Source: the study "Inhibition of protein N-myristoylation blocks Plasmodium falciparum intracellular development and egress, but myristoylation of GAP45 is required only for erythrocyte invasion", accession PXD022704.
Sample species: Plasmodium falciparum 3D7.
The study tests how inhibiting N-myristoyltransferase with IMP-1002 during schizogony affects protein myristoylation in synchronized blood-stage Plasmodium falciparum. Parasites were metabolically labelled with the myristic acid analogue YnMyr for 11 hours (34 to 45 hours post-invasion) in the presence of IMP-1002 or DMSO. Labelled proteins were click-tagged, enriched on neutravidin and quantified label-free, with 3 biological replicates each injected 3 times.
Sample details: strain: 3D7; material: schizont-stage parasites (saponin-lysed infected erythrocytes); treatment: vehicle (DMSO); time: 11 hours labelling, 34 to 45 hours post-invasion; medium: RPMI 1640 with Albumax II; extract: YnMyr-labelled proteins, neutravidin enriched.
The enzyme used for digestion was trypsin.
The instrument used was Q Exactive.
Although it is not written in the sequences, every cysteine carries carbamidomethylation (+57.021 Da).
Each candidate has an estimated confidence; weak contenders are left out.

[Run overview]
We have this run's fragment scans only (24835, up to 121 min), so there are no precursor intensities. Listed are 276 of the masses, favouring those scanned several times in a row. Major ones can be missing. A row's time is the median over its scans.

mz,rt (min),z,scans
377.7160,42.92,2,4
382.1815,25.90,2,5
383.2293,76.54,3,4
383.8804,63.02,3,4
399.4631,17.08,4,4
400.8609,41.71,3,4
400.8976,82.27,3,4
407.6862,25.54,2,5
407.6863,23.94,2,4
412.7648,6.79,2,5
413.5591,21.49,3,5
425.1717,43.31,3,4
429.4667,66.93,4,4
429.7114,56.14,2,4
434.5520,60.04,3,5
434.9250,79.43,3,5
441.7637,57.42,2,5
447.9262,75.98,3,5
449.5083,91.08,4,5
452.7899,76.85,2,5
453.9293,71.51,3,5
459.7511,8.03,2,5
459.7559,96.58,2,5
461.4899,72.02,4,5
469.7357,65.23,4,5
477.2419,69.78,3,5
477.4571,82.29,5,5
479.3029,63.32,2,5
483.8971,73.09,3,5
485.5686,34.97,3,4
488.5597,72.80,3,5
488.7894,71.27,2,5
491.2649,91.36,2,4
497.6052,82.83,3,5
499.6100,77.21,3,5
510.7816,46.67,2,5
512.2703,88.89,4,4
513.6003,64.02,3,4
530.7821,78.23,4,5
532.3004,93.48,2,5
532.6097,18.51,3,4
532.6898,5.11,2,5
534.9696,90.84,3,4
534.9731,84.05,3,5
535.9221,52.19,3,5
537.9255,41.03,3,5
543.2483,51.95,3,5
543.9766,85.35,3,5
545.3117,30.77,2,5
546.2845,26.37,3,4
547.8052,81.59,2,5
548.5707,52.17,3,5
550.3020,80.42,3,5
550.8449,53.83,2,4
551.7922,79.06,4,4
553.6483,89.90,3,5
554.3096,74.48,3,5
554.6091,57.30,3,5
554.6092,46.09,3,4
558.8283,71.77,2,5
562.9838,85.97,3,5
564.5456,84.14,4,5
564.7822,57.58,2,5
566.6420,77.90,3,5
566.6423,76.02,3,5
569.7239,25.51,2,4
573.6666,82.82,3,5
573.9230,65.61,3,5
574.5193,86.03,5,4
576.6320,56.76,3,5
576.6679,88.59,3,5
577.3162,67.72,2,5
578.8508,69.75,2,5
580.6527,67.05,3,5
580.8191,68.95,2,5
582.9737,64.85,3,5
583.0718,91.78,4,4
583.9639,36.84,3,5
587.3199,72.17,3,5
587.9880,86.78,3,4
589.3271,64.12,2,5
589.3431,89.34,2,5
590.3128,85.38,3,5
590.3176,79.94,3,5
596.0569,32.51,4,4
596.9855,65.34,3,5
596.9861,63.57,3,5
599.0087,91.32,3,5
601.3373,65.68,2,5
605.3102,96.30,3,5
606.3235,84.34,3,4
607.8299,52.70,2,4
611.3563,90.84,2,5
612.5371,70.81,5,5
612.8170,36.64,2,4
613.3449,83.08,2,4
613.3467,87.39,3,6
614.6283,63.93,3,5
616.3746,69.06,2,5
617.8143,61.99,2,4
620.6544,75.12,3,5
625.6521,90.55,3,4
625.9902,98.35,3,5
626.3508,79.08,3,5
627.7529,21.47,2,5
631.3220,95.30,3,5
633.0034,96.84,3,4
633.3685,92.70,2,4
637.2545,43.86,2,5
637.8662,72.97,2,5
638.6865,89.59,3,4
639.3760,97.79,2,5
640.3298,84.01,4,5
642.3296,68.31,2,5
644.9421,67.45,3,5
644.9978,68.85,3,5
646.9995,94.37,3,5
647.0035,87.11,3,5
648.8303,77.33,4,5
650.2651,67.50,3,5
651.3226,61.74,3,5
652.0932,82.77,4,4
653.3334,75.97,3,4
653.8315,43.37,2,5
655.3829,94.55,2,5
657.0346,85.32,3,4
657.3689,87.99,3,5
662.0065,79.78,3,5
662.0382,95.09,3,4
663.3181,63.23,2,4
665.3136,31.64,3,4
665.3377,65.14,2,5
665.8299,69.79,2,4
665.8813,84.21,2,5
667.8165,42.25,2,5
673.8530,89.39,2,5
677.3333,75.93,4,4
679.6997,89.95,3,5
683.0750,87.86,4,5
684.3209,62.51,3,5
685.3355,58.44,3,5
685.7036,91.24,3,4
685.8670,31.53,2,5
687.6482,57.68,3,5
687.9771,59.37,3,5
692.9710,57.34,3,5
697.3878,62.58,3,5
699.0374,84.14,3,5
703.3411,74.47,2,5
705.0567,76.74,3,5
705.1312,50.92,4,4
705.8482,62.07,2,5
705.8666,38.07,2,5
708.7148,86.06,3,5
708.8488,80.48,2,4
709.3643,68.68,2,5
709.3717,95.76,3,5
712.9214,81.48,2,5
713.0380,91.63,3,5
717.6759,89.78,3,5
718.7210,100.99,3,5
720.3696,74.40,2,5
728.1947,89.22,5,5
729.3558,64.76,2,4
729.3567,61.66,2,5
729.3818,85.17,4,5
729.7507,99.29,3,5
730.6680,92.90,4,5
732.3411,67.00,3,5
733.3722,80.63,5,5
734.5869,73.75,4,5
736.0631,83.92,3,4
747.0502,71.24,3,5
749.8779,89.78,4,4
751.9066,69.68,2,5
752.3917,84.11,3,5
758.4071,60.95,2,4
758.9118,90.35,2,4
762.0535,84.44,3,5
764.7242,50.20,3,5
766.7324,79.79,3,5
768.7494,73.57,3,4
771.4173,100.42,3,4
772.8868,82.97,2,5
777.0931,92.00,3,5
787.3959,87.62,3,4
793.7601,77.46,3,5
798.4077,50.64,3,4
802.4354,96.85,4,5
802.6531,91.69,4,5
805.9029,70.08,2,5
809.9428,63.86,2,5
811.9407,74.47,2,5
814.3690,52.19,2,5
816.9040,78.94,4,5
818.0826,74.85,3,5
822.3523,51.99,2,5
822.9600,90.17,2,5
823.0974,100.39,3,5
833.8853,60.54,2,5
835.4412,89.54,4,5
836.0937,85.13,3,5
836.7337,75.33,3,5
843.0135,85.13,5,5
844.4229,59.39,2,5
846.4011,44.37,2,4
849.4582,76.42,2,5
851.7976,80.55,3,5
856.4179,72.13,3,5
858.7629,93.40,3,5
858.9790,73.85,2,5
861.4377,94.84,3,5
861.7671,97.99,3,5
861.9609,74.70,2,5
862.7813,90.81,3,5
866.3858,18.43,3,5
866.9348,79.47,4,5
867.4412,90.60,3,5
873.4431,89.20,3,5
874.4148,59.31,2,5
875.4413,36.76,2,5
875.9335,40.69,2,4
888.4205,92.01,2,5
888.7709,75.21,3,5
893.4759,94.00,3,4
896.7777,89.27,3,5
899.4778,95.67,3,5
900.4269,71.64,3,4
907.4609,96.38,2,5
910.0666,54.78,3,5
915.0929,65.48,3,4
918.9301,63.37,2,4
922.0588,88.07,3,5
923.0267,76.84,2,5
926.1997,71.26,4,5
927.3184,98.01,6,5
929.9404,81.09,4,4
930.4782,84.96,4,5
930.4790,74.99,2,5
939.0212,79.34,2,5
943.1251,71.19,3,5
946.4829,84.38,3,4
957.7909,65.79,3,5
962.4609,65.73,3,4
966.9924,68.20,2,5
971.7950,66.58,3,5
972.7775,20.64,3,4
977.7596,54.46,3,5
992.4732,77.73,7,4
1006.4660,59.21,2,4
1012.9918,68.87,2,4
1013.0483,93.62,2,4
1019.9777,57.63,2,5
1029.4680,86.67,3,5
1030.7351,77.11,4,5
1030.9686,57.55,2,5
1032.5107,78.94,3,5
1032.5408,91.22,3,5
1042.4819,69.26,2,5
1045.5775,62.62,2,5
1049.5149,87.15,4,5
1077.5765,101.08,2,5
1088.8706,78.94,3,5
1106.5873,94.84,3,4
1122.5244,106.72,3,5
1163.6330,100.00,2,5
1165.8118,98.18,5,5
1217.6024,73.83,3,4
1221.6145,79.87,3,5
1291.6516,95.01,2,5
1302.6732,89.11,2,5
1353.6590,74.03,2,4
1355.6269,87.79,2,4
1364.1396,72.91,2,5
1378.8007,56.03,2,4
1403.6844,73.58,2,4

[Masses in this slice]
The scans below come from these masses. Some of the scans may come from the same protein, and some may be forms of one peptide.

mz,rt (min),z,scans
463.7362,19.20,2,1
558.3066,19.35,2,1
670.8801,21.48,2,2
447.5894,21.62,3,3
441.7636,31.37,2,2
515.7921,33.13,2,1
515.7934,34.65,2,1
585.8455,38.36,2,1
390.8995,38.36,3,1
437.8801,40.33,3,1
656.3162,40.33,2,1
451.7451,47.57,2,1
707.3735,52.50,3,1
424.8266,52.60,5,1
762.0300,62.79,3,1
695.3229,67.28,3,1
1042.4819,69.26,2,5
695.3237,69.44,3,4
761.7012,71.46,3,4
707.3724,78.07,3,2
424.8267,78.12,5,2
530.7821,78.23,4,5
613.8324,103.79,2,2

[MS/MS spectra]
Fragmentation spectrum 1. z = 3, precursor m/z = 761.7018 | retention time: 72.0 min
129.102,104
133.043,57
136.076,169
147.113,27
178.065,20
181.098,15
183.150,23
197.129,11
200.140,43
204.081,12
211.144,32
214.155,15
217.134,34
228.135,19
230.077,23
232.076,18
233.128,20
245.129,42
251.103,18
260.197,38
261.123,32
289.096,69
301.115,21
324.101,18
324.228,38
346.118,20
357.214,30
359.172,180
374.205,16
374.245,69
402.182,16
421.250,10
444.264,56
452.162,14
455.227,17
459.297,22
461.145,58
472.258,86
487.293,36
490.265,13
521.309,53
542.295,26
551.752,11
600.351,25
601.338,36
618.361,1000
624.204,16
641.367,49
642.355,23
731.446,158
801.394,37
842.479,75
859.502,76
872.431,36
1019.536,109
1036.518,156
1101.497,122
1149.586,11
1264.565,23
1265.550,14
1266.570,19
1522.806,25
Putative peptide: AKLNDVCANDYCQIPFNLK
Chance of being right: 0.99
What each peak is:
129.102,104 = y1-18
133.043,57 = imm. C(cam)
136.076,169 = imm. Y
147.113,27 = y1
178.065,20 = unknown
181.098,15 = unknown
183.150,23 = int(IP-28)
197.129,11 = unknown
200.140,43 = b2
204.081,12 = int(CA-28)
211.144,32 = int(IP)
214.155,15 = unknown
217.134,34 = int(PF-28)
228.135,19 = int(LN)
230.077,23 = int(ND)
232.076,18 = int(CA)
233.128,20 = unknown
245.129,42 = int(PF)
251.103,18 = unknown
260.197,38 = y2
261.123,32 = unknown
289.096,69 = int(CQ)
301.115,21 = int(AND)
324.101,18 = int(YC)
324.228,38 = unknown
346.118,20 = int(CAN)
357.214,30 = y3-17
359.172,180 = int(PFN)
374.205,16 = unknown
374.245,69 = y3
402.182,16 = int(CQI)
421.250,10 = unknown
444.264,56 = unknown
452.162,14 = int(YCQ)
455.227,17 = unknown
459.297,22 = unknown
461.145,58 = int(CAND)
472.258,86 = int(IPFN)
487.293,36 = unknown
490.265,13 = unknown
521.309,53 = y4
542.295,26 = b5
551.752,11 = unknown
600.351,25 = unknown
601.338,36 = y5-17
618.361,1000 = y5
624.204,16 = unknown
641.367,49 = b6
642.355,23 = unknown
731.446,158 = y6
801.394,37 = b7
842.479,75 = y7-17
859.502,76 = y7
872.431,36 = b8
1019.536,109 = y8
1036.518,156 = unknown
1101.497,122 = b10
1149.586,11 = unknown
1264.565,23 = b11
1265.550,14 = unknown
1266.570,19 = unknown
1522.806,25 = unknown

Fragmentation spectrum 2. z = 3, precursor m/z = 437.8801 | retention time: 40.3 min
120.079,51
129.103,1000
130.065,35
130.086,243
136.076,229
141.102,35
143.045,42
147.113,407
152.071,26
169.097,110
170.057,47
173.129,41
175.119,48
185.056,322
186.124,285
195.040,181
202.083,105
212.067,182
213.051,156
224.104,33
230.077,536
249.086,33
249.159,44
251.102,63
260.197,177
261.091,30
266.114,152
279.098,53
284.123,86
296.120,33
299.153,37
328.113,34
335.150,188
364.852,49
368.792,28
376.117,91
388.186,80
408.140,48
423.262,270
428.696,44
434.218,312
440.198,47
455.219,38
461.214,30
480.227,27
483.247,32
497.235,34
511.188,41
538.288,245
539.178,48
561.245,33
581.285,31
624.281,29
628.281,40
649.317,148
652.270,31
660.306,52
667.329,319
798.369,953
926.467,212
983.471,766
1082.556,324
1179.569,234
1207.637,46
Putative peptide: DNVGKMEDYIK
Chance of being right: 0.99
What each peak is:
120.079,51 = unknown
129.103,1000 = y1-18
130.065,35 = unknown
130.086,243 = y1-17
136.076,229 = imm. Y
141.102,35 = unknown
143.045,42 = unknown
147.113,407 = y1
152.071,26 = unknown
169.097,110 = unknown
170.057,47 = unknown
173.129,41 = unknown
175.119,48 = unknown
185.056,322 = unknown
186.124,285 = int(GK)
195.040,181 = unknown
202.083,105 = a2
212.067,182 = b2-18
213.051,156 = b2-17
224.104,33 = unknown
230.077,536 = b2
249.086,33 = unknown
249.159,44 = unknown
251.102,63 = int(DY-28)
260.197,177 = y2
261.091,30 = int(ME)
266.114,152 = unknown
279.098,53 = int(DY)
284.123,86 = unknown
296.120,33 = unknown
299.153,37 = unknown
328.113,34 = unknown
335.150,188 = unknown
364.852,49 = unknown
368.792,28 = unknown
376.117,91 = int(MED)
388.186,80 = unknown
408.140,48 = int(EDY)
423.262,270 = y3
428.696,44 = unknown
434.218,312 = unknown
440.198,47 = unknown
455.219,38 = y7-17^2
461.214,30 = unknown
480.227,27 = unknown
483.247,32 = y8-18^2
497.235,34 = b5-17
511.188,41 = unknown
538.288,245 = y4
539.178,48 = int(MEDY)
561.245,33 = unknown
581.285,31 = unknown
624.281,29 = unknown
628.281,40 = b6-17
649.317,148 = y5-18
652.270,31 = unknown
660.306,52 = unknown
667.329,319 = y5
798.369,953 = y6
926.467,212 = y7
983.471,766 = unknown
1082.556,324 = y9
1179.569,234 = y10-17
1207.637,46 = unknown

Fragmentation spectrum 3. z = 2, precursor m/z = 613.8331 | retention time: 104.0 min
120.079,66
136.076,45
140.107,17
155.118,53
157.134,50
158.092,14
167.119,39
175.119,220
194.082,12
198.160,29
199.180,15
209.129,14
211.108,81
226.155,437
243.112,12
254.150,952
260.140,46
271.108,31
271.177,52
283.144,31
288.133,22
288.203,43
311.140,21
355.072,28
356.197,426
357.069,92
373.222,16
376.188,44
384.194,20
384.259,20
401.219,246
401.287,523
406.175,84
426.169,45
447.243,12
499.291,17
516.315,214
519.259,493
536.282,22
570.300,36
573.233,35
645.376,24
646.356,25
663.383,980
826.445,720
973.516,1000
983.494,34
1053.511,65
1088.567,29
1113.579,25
Putative peptide: (+26)-LNFYFDLLR
Chance of being right: 0.85
What each peak is:
120.079,66 = imm. F
136.076,45 = imm. Y
140.107,17 = b1
155.118,53 = unknown
157.134,50 = unknown
158.092,14 = y1-17
167.119,39 = unknown
175.119,220 = y1
194.082,12 = unknown
198.160,29 = unknown
199.180,15 = unknown
209.129,14 = unknown
211.108,81 = unknown
226.155,437 = a2
243.112,12 = unknown
254.150,952 = b2
260.140,46 = unknown
271.108,31 = unknown
271.177,52 = y2-17
283.144,31 = int(FY-28)
288.133,22 = unknown
288.203,43 = y2
311.140,21 = int(FY)
355.072,28 = unknown
356.197,426 = unknown
357.069,92 = unknown
373.222,16 = a3
376.188,44 = int(FDL)
384.194,20 = b3-17
384.259,20 = y3-17
401.219,246 = b3
401.287,523 = y3
406.175,84 = unknown
426.169,45 = int(YFD)
447.243,12 = unknown
499.291,17 = y4-17
516.315,214 = y4
519.259,493 = unknown
536.282,22 = unknown
570.300,36 = unknown
573.233,35 = int(FYFD)
645.376,24 = y5-18
646.356,25 = y5-17
663.383,980 = y5
826.445,720 = y6
973.516,1000 = y7
983.494,34 = unknown
1053.511,65 = unknown
1088.567,29 = unknown
1113.579,25 = unknown

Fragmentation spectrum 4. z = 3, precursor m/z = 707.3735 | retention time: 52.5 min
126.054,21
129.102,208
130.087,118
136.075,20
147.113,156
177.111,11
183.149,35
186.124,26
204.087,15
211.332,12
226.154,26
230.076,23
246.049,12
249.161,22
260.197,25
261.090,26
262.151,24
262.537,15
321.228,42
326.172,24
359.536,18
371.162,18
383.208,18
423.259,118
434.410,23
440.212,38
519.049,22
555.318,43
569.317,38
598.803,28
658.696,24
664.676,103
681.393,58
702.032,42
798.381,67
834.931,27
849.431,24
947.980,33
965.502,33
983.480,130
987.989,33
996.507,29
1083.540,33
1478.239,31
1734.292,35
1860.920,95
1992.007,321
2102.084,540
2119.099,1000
Compared with scan 2, this peptide measures about 808.48 Da heavier. The peaks in common include that scan's y1, y2 and y3.
Putative peptide: KPLDNIKDNVGKMEDYIK
Chance of being right: 0.99
What each peak is:
126.054,21 = unknown
129.102,208 = y1-18
130.087,118 = y1-17
136.075,20 = imm. Y
147.113,156 = y1
177.111,11 = unknown
183.149,35 = unknown
186.124,26 = unknown
204.087,15 = unknown
211.332,12 = unknown
226.154,26 = b2
230.076,23 = unknown
246.049,12 = unknown
249.161,22 = unknown
260.197,25 = y2
261.090,26 = unknown
262.151,24 = unknown
262.537,15 = unknown
321.228,42 = b3-18
326.172,24 = int(PLD)
359.536,18 = unknown
371.162,18 = unknown
383.208,18 = unknown
423.259,118 = y3
434.410,23 = unknown
440.212,38 = int(PLDN)
519.049,22 = unknown
555.318,43 = unknown
569.317,38 = b10^2
598.803,28 = y10^2
658.696,24 = unknown
664.676,103 = y17^3
681.393,58 = b6
702.032,42 = unknown
798.381,67 = unknown
834.931,27 = unknown
849.431,24 = b15^2
947.980,33 = y16^2
965.502,33 = unknown
983.480,130 = y8
987.989,33 = y17-17^2
996.507,29 = y17^2
1083.540,33 = unknown
1478.239,31 = unknown
1734.292,35 = unknown
1860.920,95 = b16
1992.007,321 = y17
2102.084,540 = unknown
2119.099,1000 = unknown

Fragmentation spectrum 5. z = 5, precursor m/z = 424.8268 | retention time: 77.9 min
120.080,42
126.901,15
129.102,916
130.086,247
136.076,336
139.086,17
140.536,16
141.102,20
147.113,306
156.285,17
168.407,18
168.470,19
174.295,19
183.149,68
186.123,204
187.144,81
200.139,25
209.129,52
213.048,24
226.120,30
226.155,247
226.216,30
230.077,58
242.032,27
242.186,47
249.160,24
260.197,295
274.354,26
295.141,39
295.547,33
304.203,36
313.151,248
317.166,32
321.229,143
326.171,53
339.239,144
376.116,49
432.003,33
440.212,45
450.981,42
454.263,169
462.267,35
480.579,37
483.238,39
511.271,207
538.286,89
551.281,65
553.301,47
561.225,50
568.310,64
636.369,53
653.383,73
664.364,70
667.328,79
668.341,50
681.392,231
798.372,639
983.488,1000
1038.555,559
Same neutral mass as scan 4, at another charge, but 25 min later. The peaks in common include that scan's b2, b6, y1, y2 and y8.
Putative peptide: KPLDNIKDNVGKMEDYIK
Chance of being right: 0.99
What each peak is:
120.080,42 = unknown
126.901,15 = unknown
129.102,916 = y1-18
130.086,247 = y1-17
136.076,336 = imm. Y
139.086,17 = unknown
140.536,16 = unknown
141.102,20 = unknown
147.113,306 = y1
156.285,17 = unknown
168.407,18 = unknown
168.470,19 = unknown
174.295,19 = unknown
183.149,68 = unknown
186.123,204 = int(GK)
187.144,81 = unknown
200.139,25 = unknown
209.129,52 = b2-17
213.048,24 = unknown
226.120,30 = unknown
226.155,247 = b2
226.216,30 = unknown
230.077,58 = int(DN)
242.032,27 = unknown
242.186,47 = y2-18
249.160,24 = unknown
260.197,295 = y2
274.354,26 = unknown
295.141,39 = unknown
295.547,33 = unknown
304.203,36 = unknown
313.151,248 = unknown
317.166,32 = int(GKM)
321.229,143 = b3-18
326.171,53 = int(PLD)
339.239,144 = b3
376.116,49 = int(MED)
432.003,33 = unknown
440.212,45 = int(PLDN)
450.981,42 = unknown
454.263,169 = b4
462.267,35 = unknown
480.579,37 = y12^3
483.238,39 = y8-18^2
511.271,207 = b9-17^2
538.286,89 = y4
551.281,65 = b5-17
553.301,47 = int(PLDNI)
561.225,50 = unknown
568.310,64 = b5
636.369,53 = unknown
653.383,73 = unknown
664.364,70 = b6-17
667.328,79 = y5
668.341,50 = unknown
681.392,231 = b6
798.372,639 = y6
983.488,1000 = y8
1038.555,559 = b9

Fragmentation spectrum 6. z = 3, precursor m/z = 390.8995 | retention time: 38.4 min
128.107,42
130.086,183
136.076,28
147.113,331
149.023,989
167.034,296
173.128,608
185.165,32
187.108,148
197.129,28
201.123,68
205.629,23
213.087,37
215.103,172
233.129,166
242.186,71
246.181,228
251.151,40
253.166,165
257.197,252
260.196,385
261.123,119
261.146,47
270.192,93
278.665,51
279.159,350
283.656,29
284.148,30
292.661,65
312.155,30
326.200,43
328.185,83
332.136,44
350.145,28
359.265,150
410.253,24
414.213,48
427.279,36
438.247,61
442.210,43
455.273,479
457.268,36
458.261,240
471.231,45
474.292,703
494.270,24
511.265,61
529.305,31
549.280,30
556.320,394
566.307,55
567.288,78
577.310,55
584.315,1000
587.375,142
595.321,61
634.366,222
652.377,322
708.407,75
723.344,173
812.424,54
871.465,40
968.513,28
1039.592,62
Putative peptide: IRANELDVLK
Chance of being right: 0.99
What each peak is:
128.107,42 = unknown
130.086,183 = y1-17
136.076,28 = unknown
147.113,331 = y1
149.023,989 = unknown
167.034,296 = unknown
173.128,608 = unknown
185.165,32 = unknown
187.108,148 = int(DV-28)
197.129,28 = unknown
201.123,68 = unknown
205.629,23 = unknown
213.087,37 = unknown
215.103,172 = int(DV)
233.129,166 = unknown
242.186,71 = y2-18
246.181,228 = unknown
251.151,40 = unknown
253.166,165 = b2-17
257.197,252 = unknown
260.196,385 = y2
261.123,119 = unknown
261.146,47 = unknown
270.192,93 = b2
278.665,51 = unknown
279.159,350 = unknown
283.656,29 = b5-18^2
284.148,30 = b5-17^2
292.661,65 = b5^2
312.155,30 = unknown
326.200,43 = unknown
328.185,83 = int(LDV)
332.136,44 = unknown
350.145,28 = unknown
359.265,150 = y3
410.253,24 = unknown
414.213,48 = unknown
427.279,36 = a4
438.247,61 = b4-17
442.210,43 = unknown
455.273,479 = b4
457.268,36 = y4-17
458.261,240 = unknown
471.231,45 = int(RANE)
474.292,703 = y4
494.270,24 = unknown
511.265,61 = unknown
529.305,31 = y9^2
549.280,30 = unknown
556.320,394 = a5
566.307,55 = b5-18
567.288,78 = b5-17
577.310,55 = unknown
584.315,1000 = b5
587.375,142 = y5
595.321,61 = unknown
634.366,222 = unknown
652.377,322 = unknown
708.407,75 = unknown
723.344,173 = unknown
812.424,54 = b7
871.465,40 = unknown
968.513,28 = unknown
1039.592,62 = y9-18

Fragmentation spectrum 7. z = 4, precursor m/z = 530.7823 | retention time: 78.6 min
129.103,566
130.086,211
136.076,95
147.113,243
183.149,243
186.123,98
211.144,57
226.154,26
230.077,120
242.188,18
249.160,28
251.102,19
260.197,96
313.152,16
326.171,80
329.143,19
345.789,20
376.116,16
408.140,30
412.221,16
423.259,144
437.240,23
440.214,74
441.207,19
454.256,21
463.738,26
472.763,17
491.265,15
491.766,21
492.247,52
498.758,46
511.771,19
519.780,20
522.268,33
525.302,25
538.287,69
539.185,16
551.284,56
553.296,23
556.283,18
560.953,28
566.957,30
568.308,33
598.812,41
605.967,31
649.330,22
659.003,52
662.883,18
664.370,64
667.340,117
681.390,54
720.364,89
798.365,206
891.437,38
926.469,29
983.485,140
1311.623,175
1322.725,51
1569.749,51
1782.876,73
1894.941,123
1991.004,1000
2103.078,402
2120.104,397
Same neutral mass as scan 4, at another charge, but 26 min later. Recurring here: that scan's b2, b6, y1, y2, y3 and y8.
Putative peptide: KPLDNIKDNVGKMEDYIK
Chance of being right: 0.99
What each peak is:
129.103,566 = y1-18
130.086,211 = y1-17
136.076,95 = imm. Y
147.113,243 = y1
183.149,243 = unknown
186.123,98 = unknown
211.144,57 = unknown
226.154,26 = b2
230.077,120 = unknown
242.188,18 = y2-18
249.160,28 = unknown
251.102,19 = unknown
260.197,96 = y2
313.152,16 = unknown
326.171,80 = int(PLD)
329.143,19 = int(DNV)
345.789,20 = unknown
376.116,16 = int(MED)
408.140,30 = int(EDY)
412.221,16 = unknown
423.259,144 = y3
437.240,23 = b4-17
440.214,74 = int(PLDN)
441.207,19 = unknown
454.256,21 = unknown
463.738,26 = y7^2
472.763,17 = unknown
491.265,15 = unknown
491.766,21 = unknown
492.247,52 = y8^2
498.758,46 = y17^4
511.771,19 = unknown
519.780,20 = b9^2
522.268,33 = unknown
525.302,25 = unknown
538.287,69 = y4
539.185,16 = unknown
551.284,56 = b5-17
553.296,23 = int(PLDNI)
556.283,18 = y14^3
560.953,28 = unknown
566.957,30 = unknown
568.308,33 = b5
598.812,41 = unknown
605.967,31 = unknown
649.330,22 = unknown
659.003,52 = unknown
662.883,18 = unknown
664.370,64 = b6-17
667.340,117 = y5
681.390,54 = b6
720.364,89 = y12^2
798.365,206 = y6
891.437,38 = y15^2
926.469,29 = y7
983.485,140 = y8
1311.623,175 = y11
1322.725,51 = b12
1569.749,51 = unknown
1782.876,73 = unknown
1894.941,123 = y16
1991.004,1000 = unknown
2103.078,402 = unknown
2120.104,397 = prec

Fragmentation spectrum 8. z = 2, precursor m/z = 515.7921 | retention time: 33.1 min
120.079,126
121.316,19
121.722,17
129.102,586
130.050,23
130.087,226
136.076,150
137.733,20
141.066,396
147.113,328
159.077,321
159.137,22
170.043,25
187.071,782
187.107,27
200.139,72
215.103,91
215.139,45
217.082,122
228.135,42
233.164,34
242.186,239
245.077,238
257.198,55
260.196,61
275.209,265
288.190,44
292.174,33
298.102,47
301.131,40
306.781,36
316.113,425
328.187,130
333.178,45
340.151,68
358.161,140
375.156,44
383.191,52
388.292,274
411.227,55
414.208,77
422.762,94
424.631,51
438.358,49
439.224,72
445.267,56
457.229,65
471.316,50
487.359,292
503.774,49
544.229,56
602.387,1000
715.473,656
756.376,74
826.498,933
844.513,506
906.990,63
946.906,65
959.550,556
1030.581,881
Putative peptide: AN(deam)ELDVLKK
Chance of being right: 0.98
What each peak is:
120.079,126 = unknown
121.316,19 = unknown
121.722,17 = unknown
129.102,586 = y1-18
130.050,23 = unknown
130.087,226 = y1-17
136.076,150 = unknown
137.733,20 = unknown
141.066,396 = unknown
147.113,328 = y1
159.077,321 = a2
159.137,22 = unknown
170.043,25 = b2-17
187.071,782 = b2
187.107,27 = int(DV-28)
200.139,72 = unknown
215.103,91 = int(DV)
215.139,45 = unknown
217.082,122 = int(N(deam)E-28)
228.135,42 = unknown
233.164,34 = unknown
242.186,239 = int(LK)
245.077,238 = int(N(deam)E)
257.198,55 = y2-18
260.196,61 = unknown
275.209,265 = y2
288.190,44 = unknown
292.174,33 = unknown
298.102,47 = b3-18
301.131,40 = unknown
306.781,36 = unknown
316.113,425 = b3
328.187,130 = int(LDV)
333.178,45 = unknown
340.151,68 = int(N(deam)EL-18)
358.161,140 = int(N(deam)EL)
375.156,44 = unknown
383.191,52 = unknown
388.292,274 = y3
411.227,55 = unknown
414.208,77 = unknown
422.762,94 = y7^2
424.631,51 = unknown
438.358,49 = unknown
439.224,72 = unknown
445.267,56 = unknown
457.229,65 = int(ELDV)
471.316,50 = unknown
487.359,292 = y4
503.774,49 = unknown
544.229,56 = b5
602.387,1000 = y5
715.473,656 = y6
756.376,74 = b7
826.498,933 = y7-18
844.513,506 = y7
906.990,63 = unknown
946.906,65 = unknown
959.550,556 = y8
1030.581,881 = prec

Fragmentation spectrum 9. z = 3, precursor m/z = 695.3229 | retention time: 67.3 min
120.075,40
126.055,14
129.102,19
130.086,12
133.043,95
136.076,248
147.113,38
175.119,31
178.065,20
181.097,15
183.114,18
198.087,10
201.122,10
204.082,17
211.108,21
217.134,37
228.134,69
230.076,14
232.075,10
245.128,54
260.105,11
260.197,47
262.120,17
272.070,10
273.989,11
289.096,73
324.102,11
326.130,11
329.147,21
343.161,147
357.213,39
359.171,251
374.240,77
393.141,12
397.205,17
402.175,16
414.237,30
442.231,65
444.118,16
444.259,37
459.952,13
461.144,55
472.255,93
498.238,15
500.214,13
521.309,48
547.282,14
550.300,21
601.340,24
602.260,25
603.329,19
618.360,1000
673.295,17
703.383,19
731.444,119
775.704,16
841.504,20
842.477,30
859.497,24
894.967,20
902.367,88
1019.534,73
Against scan 1, the neutral mass is about 199.14 Da lighter. Shared peaks include scan 1's y1, y2, y3, y4, y5, y6, y7 and y8. Shifted by that mass: that scan's b5 to 343.161 (b3 here), b6 to 442.231 (b4 here), b7 to 602.260 (b5 here), b8 to 673.295 (b6 here), b10 to 902.367 (b8 here).
Putative peptide: LNDVCANDYCQIPFNLK
Chance of being right: 0.99
What each peak is:
120.075,40 = unknown
126.055,14 = unknown
129.102,19 = y1-18
130.086,12 = y1-17
133.043,95 = imm. C(cam)
136.076,248 = imm. Y
147.113,38 = y1
175.119,31 = unknown
178.065,20 = unknown
181.097,15 = unknown
183.114,18 = unknown
198.087,10 = unknown
201.122,10 = unknown
204.082,17 = int(CA-28)
211.108,21 = b2-17
217.134,37 = int(PF-28)
228.134,69 = b2
230.076,14 = int(ND)
232.075,10 = int(CA)
245.128,54 = int(PF)
260.105,11 = int(VC)
260.197,47 = y2
262.120,17 = int(FN)
272.070,10 = unknown
273.989,11 = unknown
289.096,73 = int(CQ)
324.102,11 = int(YC)
326.130,11 = b3-17
329.147,21 = int(NDV)
343.161,147 = b3
357.213,39 = y3-17
359.171,251 = int(PFN)
374.240,77 = y3
393.141,12 = int(NDY)
397.205,17 = unknown
402.175,16 = unknown
414.237,30 = a4
442.231,65 = b4
444.118,16 = unknown
444.259,37 = unknown
459.952,13 = unknown
461.144,55 = int(CAND)
472.255,93 = int(IPFN)
498.238,15 = unknown
500.214,13 = unknown
521.309,48 = y4
547.282,14 = unknown
550.300,21 = unknown
601.340,24 = y5-17
602.260,25 = b5
603.329,19 = unknown
618.360,1000 = y5
673.295,17 = b6
703.383,19 = unknown
731.444,119 = y6
775.704,16 = unknown
841.504,20 = unknown
842.477,30 = y7-17
859.497,24 = y7
894.967,20 = unknown
902.367,88 = b8
1019.534,73 = y8

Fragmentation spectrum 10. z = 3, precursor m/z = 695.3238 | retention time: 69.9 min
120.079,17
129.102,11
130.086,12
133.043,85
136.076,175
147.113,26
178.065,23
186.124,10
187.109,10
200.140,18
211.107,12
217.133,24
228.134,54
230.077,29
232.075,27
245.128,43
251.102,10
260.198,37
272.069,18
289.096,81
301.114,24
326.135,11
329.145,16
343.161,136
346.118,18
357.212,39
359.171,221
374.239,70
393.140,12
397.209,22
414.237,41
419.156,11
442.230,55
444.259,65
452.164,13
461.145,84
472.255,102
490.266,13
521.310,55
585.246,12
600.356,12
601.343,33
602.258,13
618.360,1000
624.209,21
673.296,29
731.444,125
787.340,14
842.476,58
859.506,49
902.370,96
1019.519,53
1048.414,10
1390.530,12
The same precursor as scan 9, but 3 min later. The peaks in common include that scan's b8, y1, y2, y3, y4, y5, y6 and y7.
Putative peptide: LNDVCANDYCQIPFNLK
Chance of being right: 0.99
What each peak is:
120.079,17 = imm. F
129.102,11 = y1-18
130.086,12 = y1-17
133.043,85 = imm. C(cam)
136.076,175 = imm. Y
147.113,26 = y1
178.065,23 = unknown
186.124,10 = unknown
187.109,10 = unknown
200.140,18 = a2
211.107,12 = b2-17
217.133,24 = int(PF-28)
228.134,54 = b2
230.077,29 = int(ND)
232.075,27 = int(CA)
245.128,43 = int(PF)
251.102,10 = unknown
260.198,37 = y2
272.069,18 = unknown
289.096,81 = int(CQ)
301.114,24 = int(AND)
326.135,11 = b3-17
329.145,16 = int(NDV)
343.161,136 = b3
346.118,18 = int(CAN)
357.212,39 = y3-17
359.171,221 = int(PFN)
374.239,70 = y3
393.140,12 = int(NDY)
397.209,22 = unknown
414.237,41 = a4
419.156,11 = unknown
442.230,55 = b4
444.259,65 = unknown
452.164,13 = unknown
461.145,84 = int(CAND)
472.255,102 = int(IPFN)
490.266,13 = unknown
521.310,55 = y4
585.246,12 = unknown
600.356,12 = unknown
601.343,33 = unknown
602.258,13 = b5
618.360,1000 = y5
624.209,21 = unknown
673.296,29 = b6
731.444,125 = y6
787.340,14 = b7
842.476,58 = y7-17
859.506,49 = y7
902.370,96 = b8
1019.519,53 = unknown
1048.414,10 = unknown
1390.530,12 = unknown

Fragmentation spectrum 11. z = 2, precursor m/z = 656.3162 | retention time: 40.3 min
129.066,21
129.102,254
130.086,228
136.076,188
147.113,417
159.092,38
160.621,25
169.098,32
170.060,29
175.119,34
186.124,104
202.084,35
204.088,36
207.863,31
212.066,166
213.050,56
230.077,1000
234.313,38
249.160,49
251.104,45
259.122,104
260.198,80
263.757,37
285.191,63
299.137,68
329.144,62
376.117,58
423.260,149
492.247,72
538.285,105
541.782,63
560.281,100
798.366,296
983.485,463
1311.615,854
Same neutral mass as scan 2, in a different charge state and at about the same time. Shared peaks include that scan's b2, y1, y2, y3, y4 and y6.
Putative peptide: DNVGKMEDYIK
Chance of being right: 0.99
What each peak is:
129.066,21 = unknown
129.102,254 = y1-18
130.086,228 = y1-17
136.076,188 = imm. Y
147.113,417 = y1
159.092,38 = unknown
160.621,25 = unknown
169.098,32 = unknown
170.060,29 = unknown
175.119,34 = unknown
186.124,104 = int(GK)
202.084,35 = a2
204.088,36 = unknown
207.863,31 = unknown
212.066,166 = b2-18
213.050,56 = b2-17
230.077,1000 = b2
234.313,38 = unknown
249.160,49 = unknown
251.104,45 = unknown
259.122,104 = unknown
260.198,80 = y2
263.757,37 = unknown
285.191,63 = int(VGK)
299.137,68 = unknown
329.144,62 = b3
376.117,58 = int(MED)
423.260,149 = y3
492.247,72 = y8^2
538.285,105 = y4
541.782,63 = y9^2
560.281,100 = unknown
798.366,296 = y6
983.485,463 = y8
1311.615,854 = unknown

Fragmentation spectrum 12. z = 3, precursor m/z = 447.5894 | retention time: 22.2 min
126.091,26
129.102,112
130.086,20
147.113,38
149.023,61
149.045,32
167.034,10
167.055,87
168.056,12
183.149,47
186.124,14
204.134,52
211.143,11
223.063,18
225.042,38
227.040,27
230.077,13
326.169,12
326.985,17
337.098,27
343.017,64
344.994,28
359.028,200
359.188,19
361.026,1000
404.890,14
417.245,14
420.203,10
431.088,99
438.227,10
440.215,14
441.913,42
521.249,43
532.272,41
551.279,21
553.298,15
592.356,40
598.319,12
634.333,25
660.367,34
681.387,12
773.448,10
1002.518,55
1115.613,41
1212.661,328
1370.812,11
Compared with scan 5, the neutral mass is about 779.35 Da lighter. The peaks in common include that scan's b6 and y1. Shifted by that mass: that scan's y8 to 204.134 (y2 here).
Putative peptide: KPLDNIKDNVGK
Chance of being right: 0.99
What each peak is:
126.091,26 = unknown
129.102,112 = y1-18
130.086,20 = y1-17
147.113,38 = y1
149.023,61 = unknown
149.045,32 = unknown
167.034,10 = unknown
167.055,87 = unknown
168.056,12 = unknown
183.149,47 = unknown
186.124,14 = y2-18
204.134,52 = y2
211.143,11 = unknown
223.063,18 = unknown
225.042,38 = unknown
227.040,27 = unknown
230.077,13 = unknown
326.169,12 = int(PLD)
326.985,17 = unknown
337.098,27 = unknown
343.017,64 = unknown
344.994,28 = unknown
359.028,200 = unknown
359.188,19 = unknown
361.026,1000 = unknown
404.890,14 = y11^3
417.245,14 = y4
420.203,10 = unknown
431.088,99 = unknown
438.227,10 = unknown
440.215,14 = int(PLDN)
441.913,42 = prec-17^3
521.249,43 = unknown
532.272,41 = y5
551.279,21 = b5-17
553.298,15 = int(PLDNI)
592.356,40 = unknown
598.319,12 = y11-17^2
634.333,25 = unknown
660.367,34 = y6
681.387,12 = b6
773.448,10 = y7
1002.518,55 = y9
1115.613,41 = y10
1212.661,328 = y11
1370.812,11 = unknown

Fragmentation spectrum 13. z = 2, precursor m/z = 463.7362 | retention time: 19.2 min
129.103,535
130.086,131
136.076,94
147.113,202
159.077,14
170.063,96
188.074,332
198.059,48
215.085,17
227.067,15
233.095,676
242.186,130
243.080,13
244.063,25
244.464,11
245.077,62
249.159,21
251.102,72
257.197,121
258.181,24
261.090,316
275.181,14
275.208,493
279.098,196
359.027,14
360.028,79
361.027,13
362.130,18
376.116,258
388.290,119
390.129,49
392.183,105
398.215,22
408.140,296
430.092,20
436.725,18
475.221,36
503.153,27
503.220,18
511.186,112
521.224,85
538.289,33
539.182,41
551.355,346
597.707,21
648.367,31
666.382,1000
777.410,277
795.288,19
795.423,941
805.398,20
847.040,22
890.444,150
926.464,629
Putative peptide: MEDYIKK
Chance of being right: 0.99
What each peak is:
129.103,535 = y1-18
130.086,131 = y1-17
136.076,94 = imm. Y
147.113,202 = y1
159.077,14 = unknown
170.063,96 = unknown
188.074,332 = unknown
198.059,48 = unknown
215.085,17 = unknown
227.067,15 = int(ED-18)
233.095,676 = a2
242.186,130 = int(IK)
243.080,13 = b2-18
244.063,25 = unknown
244.464,11 = unknown
245.077,62 = int(ED)
249.159,21 = unknown
251.102,72 = int(DY-28)
257.197,121 = y2-18
258.181,24 = y2-17
261.090,316 = b2
275.181,14 = unknown
275.208,493 = y2
279.098,196 = int(DY)
359.027,14 = unknown
360.028,79 = unknown
361.027,13 = unknown
362.130,18 = unknown
376.116,258 = b3
388.290,119 = y3
390.129,49 = int(EDY-18)
392.183,105 = int(DYI)
398.215,22 = y6^2
408.140,296 = int(EDY)
430.092,20 = unknown
436.725,18 = unknown
475.221,36 = unknown
503.153,27 = unknown
503.220,18 = unknown
511.186,112 = a4
521.224,85 = int(EDYI)
538.289,33 = unknown
539.182,41 = b4
551.355,346 = y4
597.707,21 = unknown
648.367,31 = y5-18
666.382,1000 = y5
777.410,277 = y6-18
795.288,19 = unknown
795.423,941 = y6
805.398,20 = unknown
847.040,22 = unknown
890.444,150 = unknown
926.464,629 = prec

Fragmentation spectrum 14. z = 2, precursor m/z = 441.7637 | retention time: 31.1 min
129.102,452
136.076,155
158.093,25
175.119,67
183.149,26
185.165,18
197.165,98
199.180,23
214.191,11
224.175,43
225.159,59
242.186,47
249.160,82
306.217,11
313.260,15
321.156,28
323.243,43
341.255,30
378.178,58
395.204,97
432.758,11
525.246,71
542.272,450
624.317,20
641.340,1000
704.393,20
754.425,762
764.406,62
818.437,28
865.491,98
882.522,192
Putative peptide: KLVFGYR
Chance of being right: 0.50
Other candidates: KIVFGYR, probability 0.50
The sequence fits with Ile and with Leu.
What each peak is (best match):
129.102,452 = unknown
136.076,155 = imm. Y
158.093,25 = y1-17
175.119,67 = y1
183.149,26 = unknown
185.165,18 = unknown
197.165,98 = unknown
199.180,23 = unknown
214.191,11 = a2
224.175,43 = b2-18
225.159,59 = b2-17
242.186,47 = b2
249.160,82 = unknown
306.217,11 = unknown
313.260,15 = a3
321.156,28 = y2-17
323.243,43 = b3-18
341.255,30 = b3
378.178,58 = y3-17
395.204,97 = y3
432.758,11 = prec-18^2
525.246,71 = y4-17
542.272,450 = y4
624.317,20 = y5-17
641.340,1000 = y5
704.393,20 = unknown
754.425,762 = y6
764.406,62 = unknown
818.437,28 = unknown
865.491,98 = unknown
882.522,192 = prec

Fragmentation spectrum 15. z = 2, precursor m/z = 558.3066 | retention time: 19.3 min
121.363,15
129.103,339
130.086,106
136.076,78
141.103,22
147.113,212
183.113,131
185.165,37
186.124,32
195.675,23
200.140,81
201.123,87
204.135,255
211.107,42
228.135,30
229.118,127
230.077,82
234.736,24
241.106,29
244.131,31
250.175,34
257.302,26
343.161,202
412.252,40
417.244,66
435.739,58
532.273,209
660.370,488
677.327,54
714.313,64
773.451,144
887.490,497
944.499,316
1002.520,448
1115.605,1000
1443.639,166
Relative to scan 12, this peptide measures about 225.15 Da lighter. Recurring here: scan 12's y1, y2, y4, y5, y6, y7 and y9.
Putative peptide: LDNIKDNVGK
Chance of being right: 0.99
What each peak is:
121.363,15 = unknown
129.103,339 = y1-18
130.086,106 = y1-17
136.076,78 = unknown
141.103,22 = unknown
147.113,212 = y1
183.113,131 = unknown
185.165,37 = unknown
186.124,32 = y2-18
195.675,23 = unknown
200.140,81 = int(NI-28)
201.123,87 = a2
204.135,255 = y2
211.107,42 = b2-18
228.135,30 = int(NI)
229.118,127 = b2
230.077,82 = int(DN)
234.736,24 = unknown
241.106,29 = unknown
244.131,31 = int(KD)
250.175,34 = unknown
257.302,26 = unknown
343.161,202 = b3
412.252,40 = unknown
417.244,66 = y4
435.739,58 = y8-17^2
532.273,209 = y5
660.370,488 = y6
677.327,54 = unknown
714.313,64 = unknown
773.451,144 = y7
887.490,497 = y8
944.499,316 = unknown
1002.520,448 = y9
1115.605,1000 = prec
1443.639,166 = unknown

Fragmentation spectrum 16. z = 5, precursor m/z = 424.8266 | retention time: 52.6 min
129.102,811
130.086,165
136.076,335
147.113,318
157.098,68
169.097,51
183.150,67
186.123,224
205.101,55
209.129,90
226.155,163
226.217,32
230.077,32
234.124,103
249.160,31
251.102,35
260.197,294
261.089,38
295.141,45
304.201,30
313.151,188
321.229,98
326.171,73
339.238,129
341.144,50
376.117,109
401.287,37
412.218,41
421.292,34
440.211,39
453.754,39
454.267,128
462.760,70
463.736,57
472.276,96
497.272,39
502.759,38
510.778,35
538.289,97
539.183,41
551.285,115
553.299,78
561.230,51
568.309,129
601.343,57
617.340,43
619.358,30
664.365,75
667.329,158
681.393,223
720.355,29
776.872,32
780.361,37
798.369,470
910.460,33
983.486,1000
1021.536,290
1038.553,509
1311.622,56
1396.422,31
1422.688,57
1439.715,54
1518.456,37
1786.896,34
The same precursor as scan 5, but 25 min earlier. The peaks in common include scan 5's b6, b9, y1, y2, y4, y5, y6 and y8.
Putative peptide: KPLDNIKDNVGKMEDYIK
Chance of being right: 0.99
What each peak is:
129.102,811 = y1-18
130.086,165 = y1-17
136.076,335 = imm. Y
147.113,318 = y1
157.098,68 = int(VG)
169.097,51 = unknown
183.150,67 = unknown
186.123,224 = int(GK)
205.101,55 = unknown
209.129,90 = b2-17
226.155,163 = b2
226.217,32 = unknown
230.077,32 = int(DN)
234.124,103 = unknown
249.160,31 = unknown
251.102,35 = unknown
260.197,294 = y2
261.089,38 = int(ME)
295.141,45 = unknown
304.201,30 = unknown
313.151,188 = unknown
321.229,98 = b3-18
326.171,73 = int(PLD)
339.238,129 = b3
341.144,50 = unknown
376.117,109 = int(MED)
401.287,37 = unknown
412.218,41 = unknown
421.292,34 = unknown
440.211,39 = int(PLDN)
453.754,39 = b8-18^2
454.267,128 = b4
462.760,70 = b8^2
463.736,57 = y7^2
472.276,96 = unknown
497.272,39 = unknown
502.759,38 = unknown
510.778,35 = b9-18^2
538.289,97 = y4
539.183,41 = int(MEDY)
551.285,115 = b5-17
553.299,78 = int(PLDNI)
561.230,51 = unknown
568.309,129 = b5
601.343,57 = unknown
617.340,43 = unknown
619.358,30 = unknown
664.365,75 = b6-17
667.329,158 = y5
681.393,223 = b6
720.355,29 = unknown
776.872,32 = unknown
780.361,37 = y6-18
798.369,470 = y6
910.460,33 = unknown
983.486,1000 = y8
1021.536,290 = b9-17
1038.553,509 = b9
1311.622,56 = y11
1396.422,31 = unknown
1422.688,57 = y12-17
1439.715,54 = y12
1518.456,37 = unknown
1786.896,34 = unknown

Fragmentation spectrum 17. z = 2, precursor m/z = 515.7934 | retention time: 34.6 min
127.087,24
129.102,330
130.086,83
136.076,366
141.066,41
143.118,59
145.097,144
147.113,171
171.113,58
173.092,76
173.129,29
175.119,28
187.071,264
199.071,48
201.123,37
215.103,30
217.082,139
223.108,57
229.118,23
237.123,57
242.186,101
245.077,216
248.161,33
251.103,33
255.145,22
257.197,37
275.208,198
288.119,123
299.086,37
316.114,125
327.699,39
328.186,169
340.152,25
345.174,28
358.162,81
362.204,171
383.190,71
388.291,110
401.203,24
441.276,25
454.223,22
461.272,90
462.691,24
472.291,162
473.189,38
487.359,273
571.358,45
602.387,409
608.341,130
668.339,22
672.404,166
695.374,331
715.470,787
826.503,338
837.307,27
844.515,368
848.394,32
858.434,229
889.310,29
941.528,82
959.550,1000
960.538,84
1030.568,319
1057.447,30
Same precursor as scan 8, but 2 min later. The peaks in common include that scan's y1, y2, y3, y4, y5, y6, y7 and y8.
Putative peptide: AN(deam)ELDVLKK
Chance of being right: 0.95
What each peak is:
127.087,24 = unknown
129.102,330 = y1-18
130.086,83 = y1-17
136.076,366 = unknown
141.066,41 = unknown
143.118,59 = unknown
145.097,144 = unknown
147.113,171 = y1
171.113,58 = unknown
173.092,76 = unknown
173.129,29 = unknown
175.119,28 = unknown
187.071,264 = b2
199.071,48 = unknown
201.123,37 = int(LD-28)
215.103,30 = int(DV)
217.082,139 = int(N(deam)E-28)
223.108,57 = unknown
229.118,23 = int(LD)
237.123,57 = unknown
242.186,101 = int(LK)
245.077,216 = int(N(deam)E)
248.161,33 = unknown
251.103,33 = unknown
255.145,22 = unknown
257.197,37 = y2-18
275.208,198 = y2
288.119,123 = a3
299.086,37 = b3-17
316.114,125 = b3
327.699,39 = unknown
328.186,169 = int(LDV)
340.152,25 = int(N(deam)EL-18)
345.174,28 = unknown
358.162,81 = int(N(deam)EL)
362.204,171 = unknown
383.190,71 = unknown
388.291,110 = y3
401.203,24 = unknown
441.276,25 = unknown
454.223,22 = unknown
461.272,90 = unknown
462.691,24 = unknown
472.291,162 = unknown
473.189,38 = int(N(deam)ELD)
487.359,273 = y4
571.358,45 = unknown
602.387,409 = y5
608.341,130 = unknown
668.339,22 = unknown
672.404,166 = unknown
695.374,331 = unknown
715.470,787 = y6
826.503,338 = y7-18
837.307,27 = unknown
844.515,368 = y7
848.394,32 = unknown
858.434,229 = unknown
889.310,29 = unknown
941.528,82 = y8-18
959.550,1000 = y8
960.538,84 = unknown
1030.568,319 = unknown
1057.447,30 = unknown

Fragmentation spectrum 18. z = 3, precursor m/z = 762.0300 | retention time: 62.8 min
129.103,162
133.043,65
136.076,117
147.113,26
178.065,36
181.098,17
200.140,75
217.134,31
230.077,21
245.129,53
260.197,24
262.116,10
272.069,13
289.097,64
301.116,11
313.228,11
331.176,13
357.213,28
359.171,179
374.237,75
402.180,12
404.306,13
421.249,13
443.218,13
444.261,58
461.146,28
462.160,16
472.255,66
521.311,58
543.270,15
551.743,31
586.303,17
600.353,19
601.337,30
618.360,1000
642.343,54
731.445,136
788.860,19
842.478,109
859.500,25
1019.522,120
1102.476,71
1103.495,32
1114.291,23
Compared with scan 1, the neutral mass is about 0.98 Da heavier. Recurring here: scan 1's y1, y2, y3, y4, y5, y6, y7 and y8. Shifted by that mass: scan 1's b5 to 543.270, b6 to 642.343, b10 to 1102.476.
Putative peptide: AKLN(deam)DVCANDYCQIPFNLK
Chance of being right: 0.95
What each peak is:
129.103,162 = y1-18
133.043,65 = imm. C(cam)
136.076,117 = imm. Y
147.113,26 = y1
178.065,36 = unknown
181.098,17 = unknown
200.140,75 = b2
217.134,31 = int(PF-28)
230.077,21 = int(ND)
245.129,53 = int(PF)
260.197,24 = y2
262.116,10 = int(FN)
272.069,13 = unknown
289.097,64 = int(CQ)
301.116,11 = int(AND)
313.228,11 = b3
331.176,13 = unknown
357.213,28 = y3-17
359.171,179 = int(PFN)
374.237,75 = y3
402.180,12 = int(CQI)
404.306,13 = unknown
421.249,13 = unknown
443.218,13 = unknown
444.261,58 = unknown
461.146,28 = int(CAND)
462.160,16 = unknown
472.255,66 = int(IPFN)
521.311,58 = y4
543.270,15 = b5
551.743,31 = b10^2
586.303,17 = unknown
600.353,19 = unknown
601.337,30 = y5-17
618.360,1000 = y5
642.343,54 = b6
731.445,136 = y6
788.860,19 = unknown
842.478,109 = y7-17
859.500,25 = y7
1019.522,120 = y8
1102.476,71 = b10
1103.495,32 = unknown
1114.291,23 = unknown

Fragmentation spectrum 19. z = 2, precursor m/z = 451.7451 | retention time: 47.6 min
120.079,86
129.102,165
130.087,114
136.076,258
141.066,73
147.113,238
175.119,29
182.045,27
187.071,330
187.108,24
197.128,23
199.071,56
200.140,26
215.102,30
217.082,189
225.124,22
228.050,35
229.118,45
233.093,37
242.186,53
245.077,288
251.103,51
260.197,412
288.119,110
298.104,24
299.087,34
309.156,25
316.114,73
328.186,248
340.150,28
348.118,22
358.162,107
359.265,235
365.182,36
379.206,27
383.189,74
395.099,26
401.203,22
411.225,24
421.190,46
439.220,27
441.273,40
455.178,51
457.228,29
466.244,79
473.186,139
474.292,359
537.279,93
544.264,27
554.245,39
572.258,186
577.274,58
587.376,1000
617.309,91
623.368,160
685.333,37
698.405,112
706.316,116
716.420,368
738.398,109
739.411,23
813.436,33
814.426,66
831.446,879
Relative to scan 8, this peptide measures about 128.09 Da lighter. Recurring here: scan 8's b2, b3 and y1. Moved by the same mass: scan 8's y3 to 260.197 (y2 here), y4 to 359.265 (y3 here), y5 to 474.292 (y4 here), y6 to 587.376 (y5 here), y7 to 716.420 (y6 here).
Putative peptide: AN(deam)ELDVLK
Chance of being right: 0.99
What each peak is:
120.079,86 = unknown
129.102,165 = y1-18
130.087,114 = y1-17
136.076,258 = unknown
141.066,73 = unknown
147.113,238 = y1
175.119,29 = unknown
182.045,27 = unknown
187.071,330 = b2
187.108,24 = int(DV-28)
197.128,23 = unknown
199.071,56 = unknown
200.140,26 = unknown
215.102,30 = int(DV)
217.082,189 = int(N(deam)E-28)
225.124,22 = unknown
228.050,35 = unknown
229.118,45 = int(LD)
233.093,37 = unknown
242.186,53 = y2-18
245.077,288 = int(N(deam)E)
251.103,51 = unknown
260.197,412 = y2
288.119,110 = a3
298.104,24 = b3-18
299.087,34 = b3-17
309.156,25 = unknown
316.114,73 = b3
328.186,248 = int(LDV)
340.150,28 = int(N(deam)EL-18)
348.118,22 = unknown
358.162,107 = int(N(deam)EL)
359.265,235 = y3
365.182,36 = unknown
379.206,27 = unknown
383.189,74 = unknown
395.099,26 = unknown
401.203,22 = unknown
411.225,24 = unknown
421.190,46 = unknown
439.220,27 = unknown
441.273,40 = int(LDVL)
455.178,51 = unknown
457.228,29 = int(ELDV)
466.244,79 = unknown
473.186,139 = int(N(deam)ELD)
474.292,359 = y4
537.279,93 = unknown
544.264,27 = unknown
554.245,39 = unknown
572.258,186 = unknown
577.274,58 = unknown
587.376,1000 = y5
617.309,91 = unknown
623.368,160 = unknown
685.333,37 = unknown
698.405,112 = y6-18
706.316,116 = unknown
716.420,368 = y6
738.398,109 = unknown
739.411,23 = unknown
813.436,33 = y7-18
814.426,66 = y7-17
831.446,879 = y7

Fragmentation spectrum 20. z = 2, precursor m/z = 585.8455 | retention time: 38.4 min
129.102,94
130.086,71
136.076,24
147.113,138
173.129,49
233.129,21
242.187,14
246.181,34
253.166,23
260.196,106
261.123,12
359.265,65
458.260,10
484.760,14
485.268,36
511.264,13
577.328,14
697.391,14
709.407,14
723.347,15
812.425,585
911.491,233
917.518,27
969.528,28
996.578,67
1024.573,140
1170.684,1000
The same neutral mass as scan 6, in a different charge state and at about the same time. The peaks in common include that scan's b7, y1, y2 and y3.
Putative peptide: IRANELDVLK
Chance of being right: 0.90
What each peak is:
129.102,94 = y1-18
130.086,71 = y1-17
136.076,24 = unknown
147.113,138 = y1
173.129,49 = unknown
233.129,21 = unknown
242.187,14 = y2-18
246.181,34 = unknown
253.166,23 = b2-17
260.196,106 = y2
261.123,12 = unknown
359.265,65 = y3
458.260,10 = unknown
484.760,14 = unknown
485.268,36 = unknown
511.264,13 = unknown
577.328,14 = prec-17^2
697.391,14 = b6
709.407,14 = unknown
723.347,15 = unknown
812.425,585 = b7
911.491,233 = b8
917.518,27 = unknown
969.528,28 = unknown
996.578,67 = a9
1024.573,140 = b9
1170.684,1000 = prec

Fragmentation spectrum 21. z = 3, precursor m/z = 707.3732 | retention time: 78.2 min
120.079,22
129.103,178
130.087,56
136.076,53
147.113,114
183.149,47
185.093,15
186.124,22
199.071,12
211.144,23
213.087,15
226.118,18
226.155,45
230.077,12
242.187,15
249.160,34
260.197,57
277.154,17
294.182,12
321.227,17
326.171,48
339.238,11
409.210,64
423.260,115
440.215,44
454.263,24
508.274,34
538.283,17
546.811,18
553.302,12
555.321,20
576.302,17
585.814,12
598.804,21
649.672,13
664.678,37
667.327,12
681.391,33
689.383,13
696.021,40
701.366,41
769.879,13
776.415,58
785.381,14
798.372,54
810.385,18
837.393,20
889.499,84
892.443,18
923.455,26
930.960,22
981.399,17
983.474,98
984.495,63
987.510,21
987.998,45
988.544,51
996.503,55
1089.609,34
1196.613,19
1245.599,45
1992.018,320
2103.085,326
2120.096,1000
The same neutral mass as scan 5, in a different charge state and at about the same time. The peaks in common include scan 5's b4, b6, y1, y2, y4, y5, y6 and y8.
Putative peptide: KPLDNIKDNVGKMEDYIK
Chance of being right: 0.99
What each peak is:
120.079,22 = unknown
129.103,178 = y1-18
130.087,56 = y1-17
136.076,53 = imm. Y
147.113,114 = y1
183.149,47 = unknown
185.093,15 = unknown
186.124,22 = unknown
199.071,12 = unknown
211.144,23 = unknown
213.087,15 = unknown
226.118,18 = unknown
226.155,45 = b2
230.077,12 = unknown
242.187,15 = y2-18
249.160,34 = unknown
260.197,57 = y2
277.154,17 = unknown
294.182,12 = unknown
321.227,17 = b3-18
326.171,48 = int(PLD)
339.238,11 = b3
409.210,64 = unknown
423.260,115 = y3
440.215,44 = int(PLDN)
454.263,24 = b4
508.274,34 = unknown
538.283,17 = y4
546.811,18 = unknown
553.302,12 = unknown
555.321,20 = unknown
576.302,17 = unknown
585.814,12 = unknown
598.804,21 = y10^2
649.672,13 = unknown
664.678,37 = y17^3
667.327,12 = y5
681.391,33 = b6
689.383,13 = unknown
696.021,40 = unknown
701.366,41 = prec-18^3
769.879,13 = unknown
776.415,58 = unknown
785.381,14 = unknown
798.372,54 = y6
810.385,18 = unknown
837.393,20 = unknown
889.499,84 = unknown
892.443,18 = unknown
923.455,26 = unknown
930.960,22 = b16^2
981.399,17 = unknown
983.474,98 = y8
984.495,63 = unknown
987.510,21 = b17^2
987.998,45 = y17-17^2
988.544,51 = unknown
996.503,55 = y17^2
1089.609,34 = unknown
1196.613,19 = y10
1245.599,45 = unknown
1992.018,320 = y17
2103.085,326 = unknown
2120.096,1000 = prec

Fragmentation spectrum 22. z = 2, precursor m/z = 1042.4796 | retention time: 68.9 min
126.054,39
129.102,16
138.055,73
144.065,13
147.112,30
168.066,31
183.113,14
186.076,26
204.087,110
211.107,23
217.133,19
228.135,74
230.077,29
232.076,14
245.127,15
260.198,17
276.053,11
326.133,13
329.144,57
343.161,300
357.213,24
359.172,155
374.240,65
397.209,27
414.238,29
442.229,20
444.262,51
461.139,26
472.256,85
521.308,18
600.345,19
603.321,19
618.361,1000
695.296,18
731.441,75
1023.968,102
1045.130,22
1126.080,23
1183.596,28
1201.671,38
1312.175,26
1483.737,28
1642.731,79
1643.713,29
The same neutral mass as scan 9, in a different charge state, but 2 min later. Shared peaks include that scan's b3, b4, y1, y2, y3, y4, y5 and y6.
Putative peptide: LNDVCANDYCQIPFNLK
Chance of being right: 0.99
What each peak is:
126.054,39 = unknown
129.102,16 = y1-18
138.055,73 = unknown
144.065,13 = unknown
147.112,30 = y1
168.066,31 = unknown
183.113,14 = unknown
186.076,26 = unknown
204.087,110 = unknown
211.107,23 = b2-17
217.133,19 = int(PF-28)
228.135,74 = b2
230.077,29 = int(ND)
232.076,14 = int(CA)
245.127,15 = int(PF)
260.198,17 = y2
276.053,11 = unknown
326.133,13 = b3-17
329.144,57 = int(NDV)
343.161,300 = b3
357.213,24 = y3-17
359.172,155 = int(PFN)
374.240,65 = y3
397.209,27 = unknown
414.238,29 = a4
442.229,20 = b4
444.262,51 = unknown
461.139,26 = unknown
472.256,85 = int(IPFN)
521.308,18 = y4
600.345,19 = unknown
603.321,19 = unknown
618.361,1000 = y5
695.296,18 = unknown
731.441,75 = y6
1023.968,102 = unknown
1045.130,22 = unknown
1126.080,23 = unknown
1183.596,28 = unknown
1201.671,38 = unknown
1312.175,26 = unknown
1483.737,28 = unknown
1642.731,79 = y13
1643.713,29 = unknown

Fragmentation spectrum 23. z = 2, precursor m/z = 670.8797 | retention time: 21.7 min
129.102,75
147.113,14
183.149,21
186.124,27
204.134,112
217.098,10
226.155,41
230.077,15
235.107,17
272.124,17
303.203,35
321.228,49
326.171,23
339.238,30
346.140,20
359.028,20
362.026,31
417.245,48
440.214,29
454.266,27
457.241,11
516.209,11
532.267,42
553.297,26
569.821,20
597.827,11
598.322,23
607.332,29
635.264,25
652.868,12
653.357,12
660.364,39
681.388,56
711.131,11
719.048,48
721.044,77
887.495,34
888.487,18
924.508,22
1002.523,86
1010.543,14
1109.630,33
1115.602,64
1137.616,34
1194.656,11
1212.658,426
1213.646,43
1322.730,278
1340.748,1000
The same neutral mass as scan 12, at another charge. The peaks in common include that scan's y1, y2, y4, y5, y6, y9, y10 and y11.
Putative peptide: KPLDNIKDNVGK
Chance of being right: 0.99
What each peak is:
129.102,75 = y1-18
147.113,14 = y1
183.149,21 = unknown
186.124,27 = y2-18
204.134,112 = y2
217.098,10 = unknown
226.155,41 = b2
230.077,15 = unknown
235.107,17 = unknown
272.124,17 = unknown
303.203,35 = y3
321.228,49 = b3-18
326.171,23 = int(PLD)
339.238,30 = b3
346.140,20 = unknown
359.028,20 = unknown
362.026,31 = unknown
417.245,48 = y4
440.214,29 = int(PLDN)
454.266,27 = b4
457.241,11 = int(KDNV)
516.209,11 = unknown
532.267,42 = y5
553.297,26 = int(PLDNI)
569.821,20 = unknown
597.827,11 = b11^2
598.322,23 = y11-17^2
607.332,29 = unknown
635.264,25 = unknown
652.868,12 = unknown
653.357,12 = unknown
660.364,39 = y6
681.388,56 = b6
711.131,11 = unknown
719.048,48 = unknown
721.044,77 = unknown
887.495,34 = y8
888.487,18 = unknown
924.508,22 = b8
1002.523,86 = y9
1010.543,14 = unknown
1109.630,33 = a10
1115.602,64 = y10
1137.616,34 = b10
1194.656,11 = b11
1212.658,426 = y11
1213.646,43 = unknown
1322.730,278 = unknown
1340.748,1000 = prec

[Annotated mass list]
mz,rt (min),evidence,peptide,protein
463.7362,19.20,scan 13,MEDYIKK,MSP1
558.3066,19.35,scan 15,LDNIKDNVGK,MSP1
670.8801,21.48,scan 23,KPLDNIKDNVGK,MSP1
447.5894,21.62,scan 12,KPLDNIKDNVGK,MSP1
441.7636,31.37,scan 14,KLVFGYR (I or L uncertain),MSP1
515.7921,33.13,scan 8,AN(deam)ELDVLKK,MSP1
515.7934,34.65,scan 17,AN(deam)ELDVLKK,MSP1
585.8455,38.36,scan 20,IRANELDVLK,MSP1
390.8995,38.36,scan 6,IRANELDVLK,MSP1
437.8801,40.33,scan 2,DNVGKMEDYIK,MSP1
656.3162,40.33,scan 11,DNVGKMEDYIK,MSP1
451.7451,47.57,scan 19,AN(deam)ELDVLK,MSP1
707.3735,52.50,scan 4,KPLDNIKDNVGKMEDYIK,MSP1
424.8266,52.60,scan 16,KPLDNIKDNVGKMEDYIK,MSP1
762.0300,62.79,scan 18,AKLN(deam)DVCANDYCQIPFNLK,MSP1
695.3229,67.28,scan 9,LNDVCANDYCQIPFNLK,MSP1
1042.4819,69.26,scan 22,LNDVCANDYCQIPFNLK,MSP1
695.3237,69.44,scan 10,LNDVCANDYCQIPFNLK,MSP1
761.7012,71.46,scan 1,AKLNDVCANDYCQIPFNLK,MSP1
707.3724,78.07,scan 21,KPLDNIKDNVGKMEDYIK,MSP1
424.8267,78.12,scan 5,KPLDNIKDNVGKMEDYIK,MSP1
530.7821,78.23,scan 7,KPLDNIKDNVGKMEDYIK,MSP1
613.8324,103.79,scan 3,(+26)-LNFYFDLLR,MSP1

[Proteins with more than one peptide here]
- Scans 1, 2, 3, 4, 5, 6, 7, 8, 9, 10, 11, 12, 13, 14, 15, 16, 17, 18, 19, 20, 21, 22 and 23: 12 peptides of Merozoite surface protein 1 (MSP1, Q8I0U8). These scans cover residues 196-259 of its 1720 residues.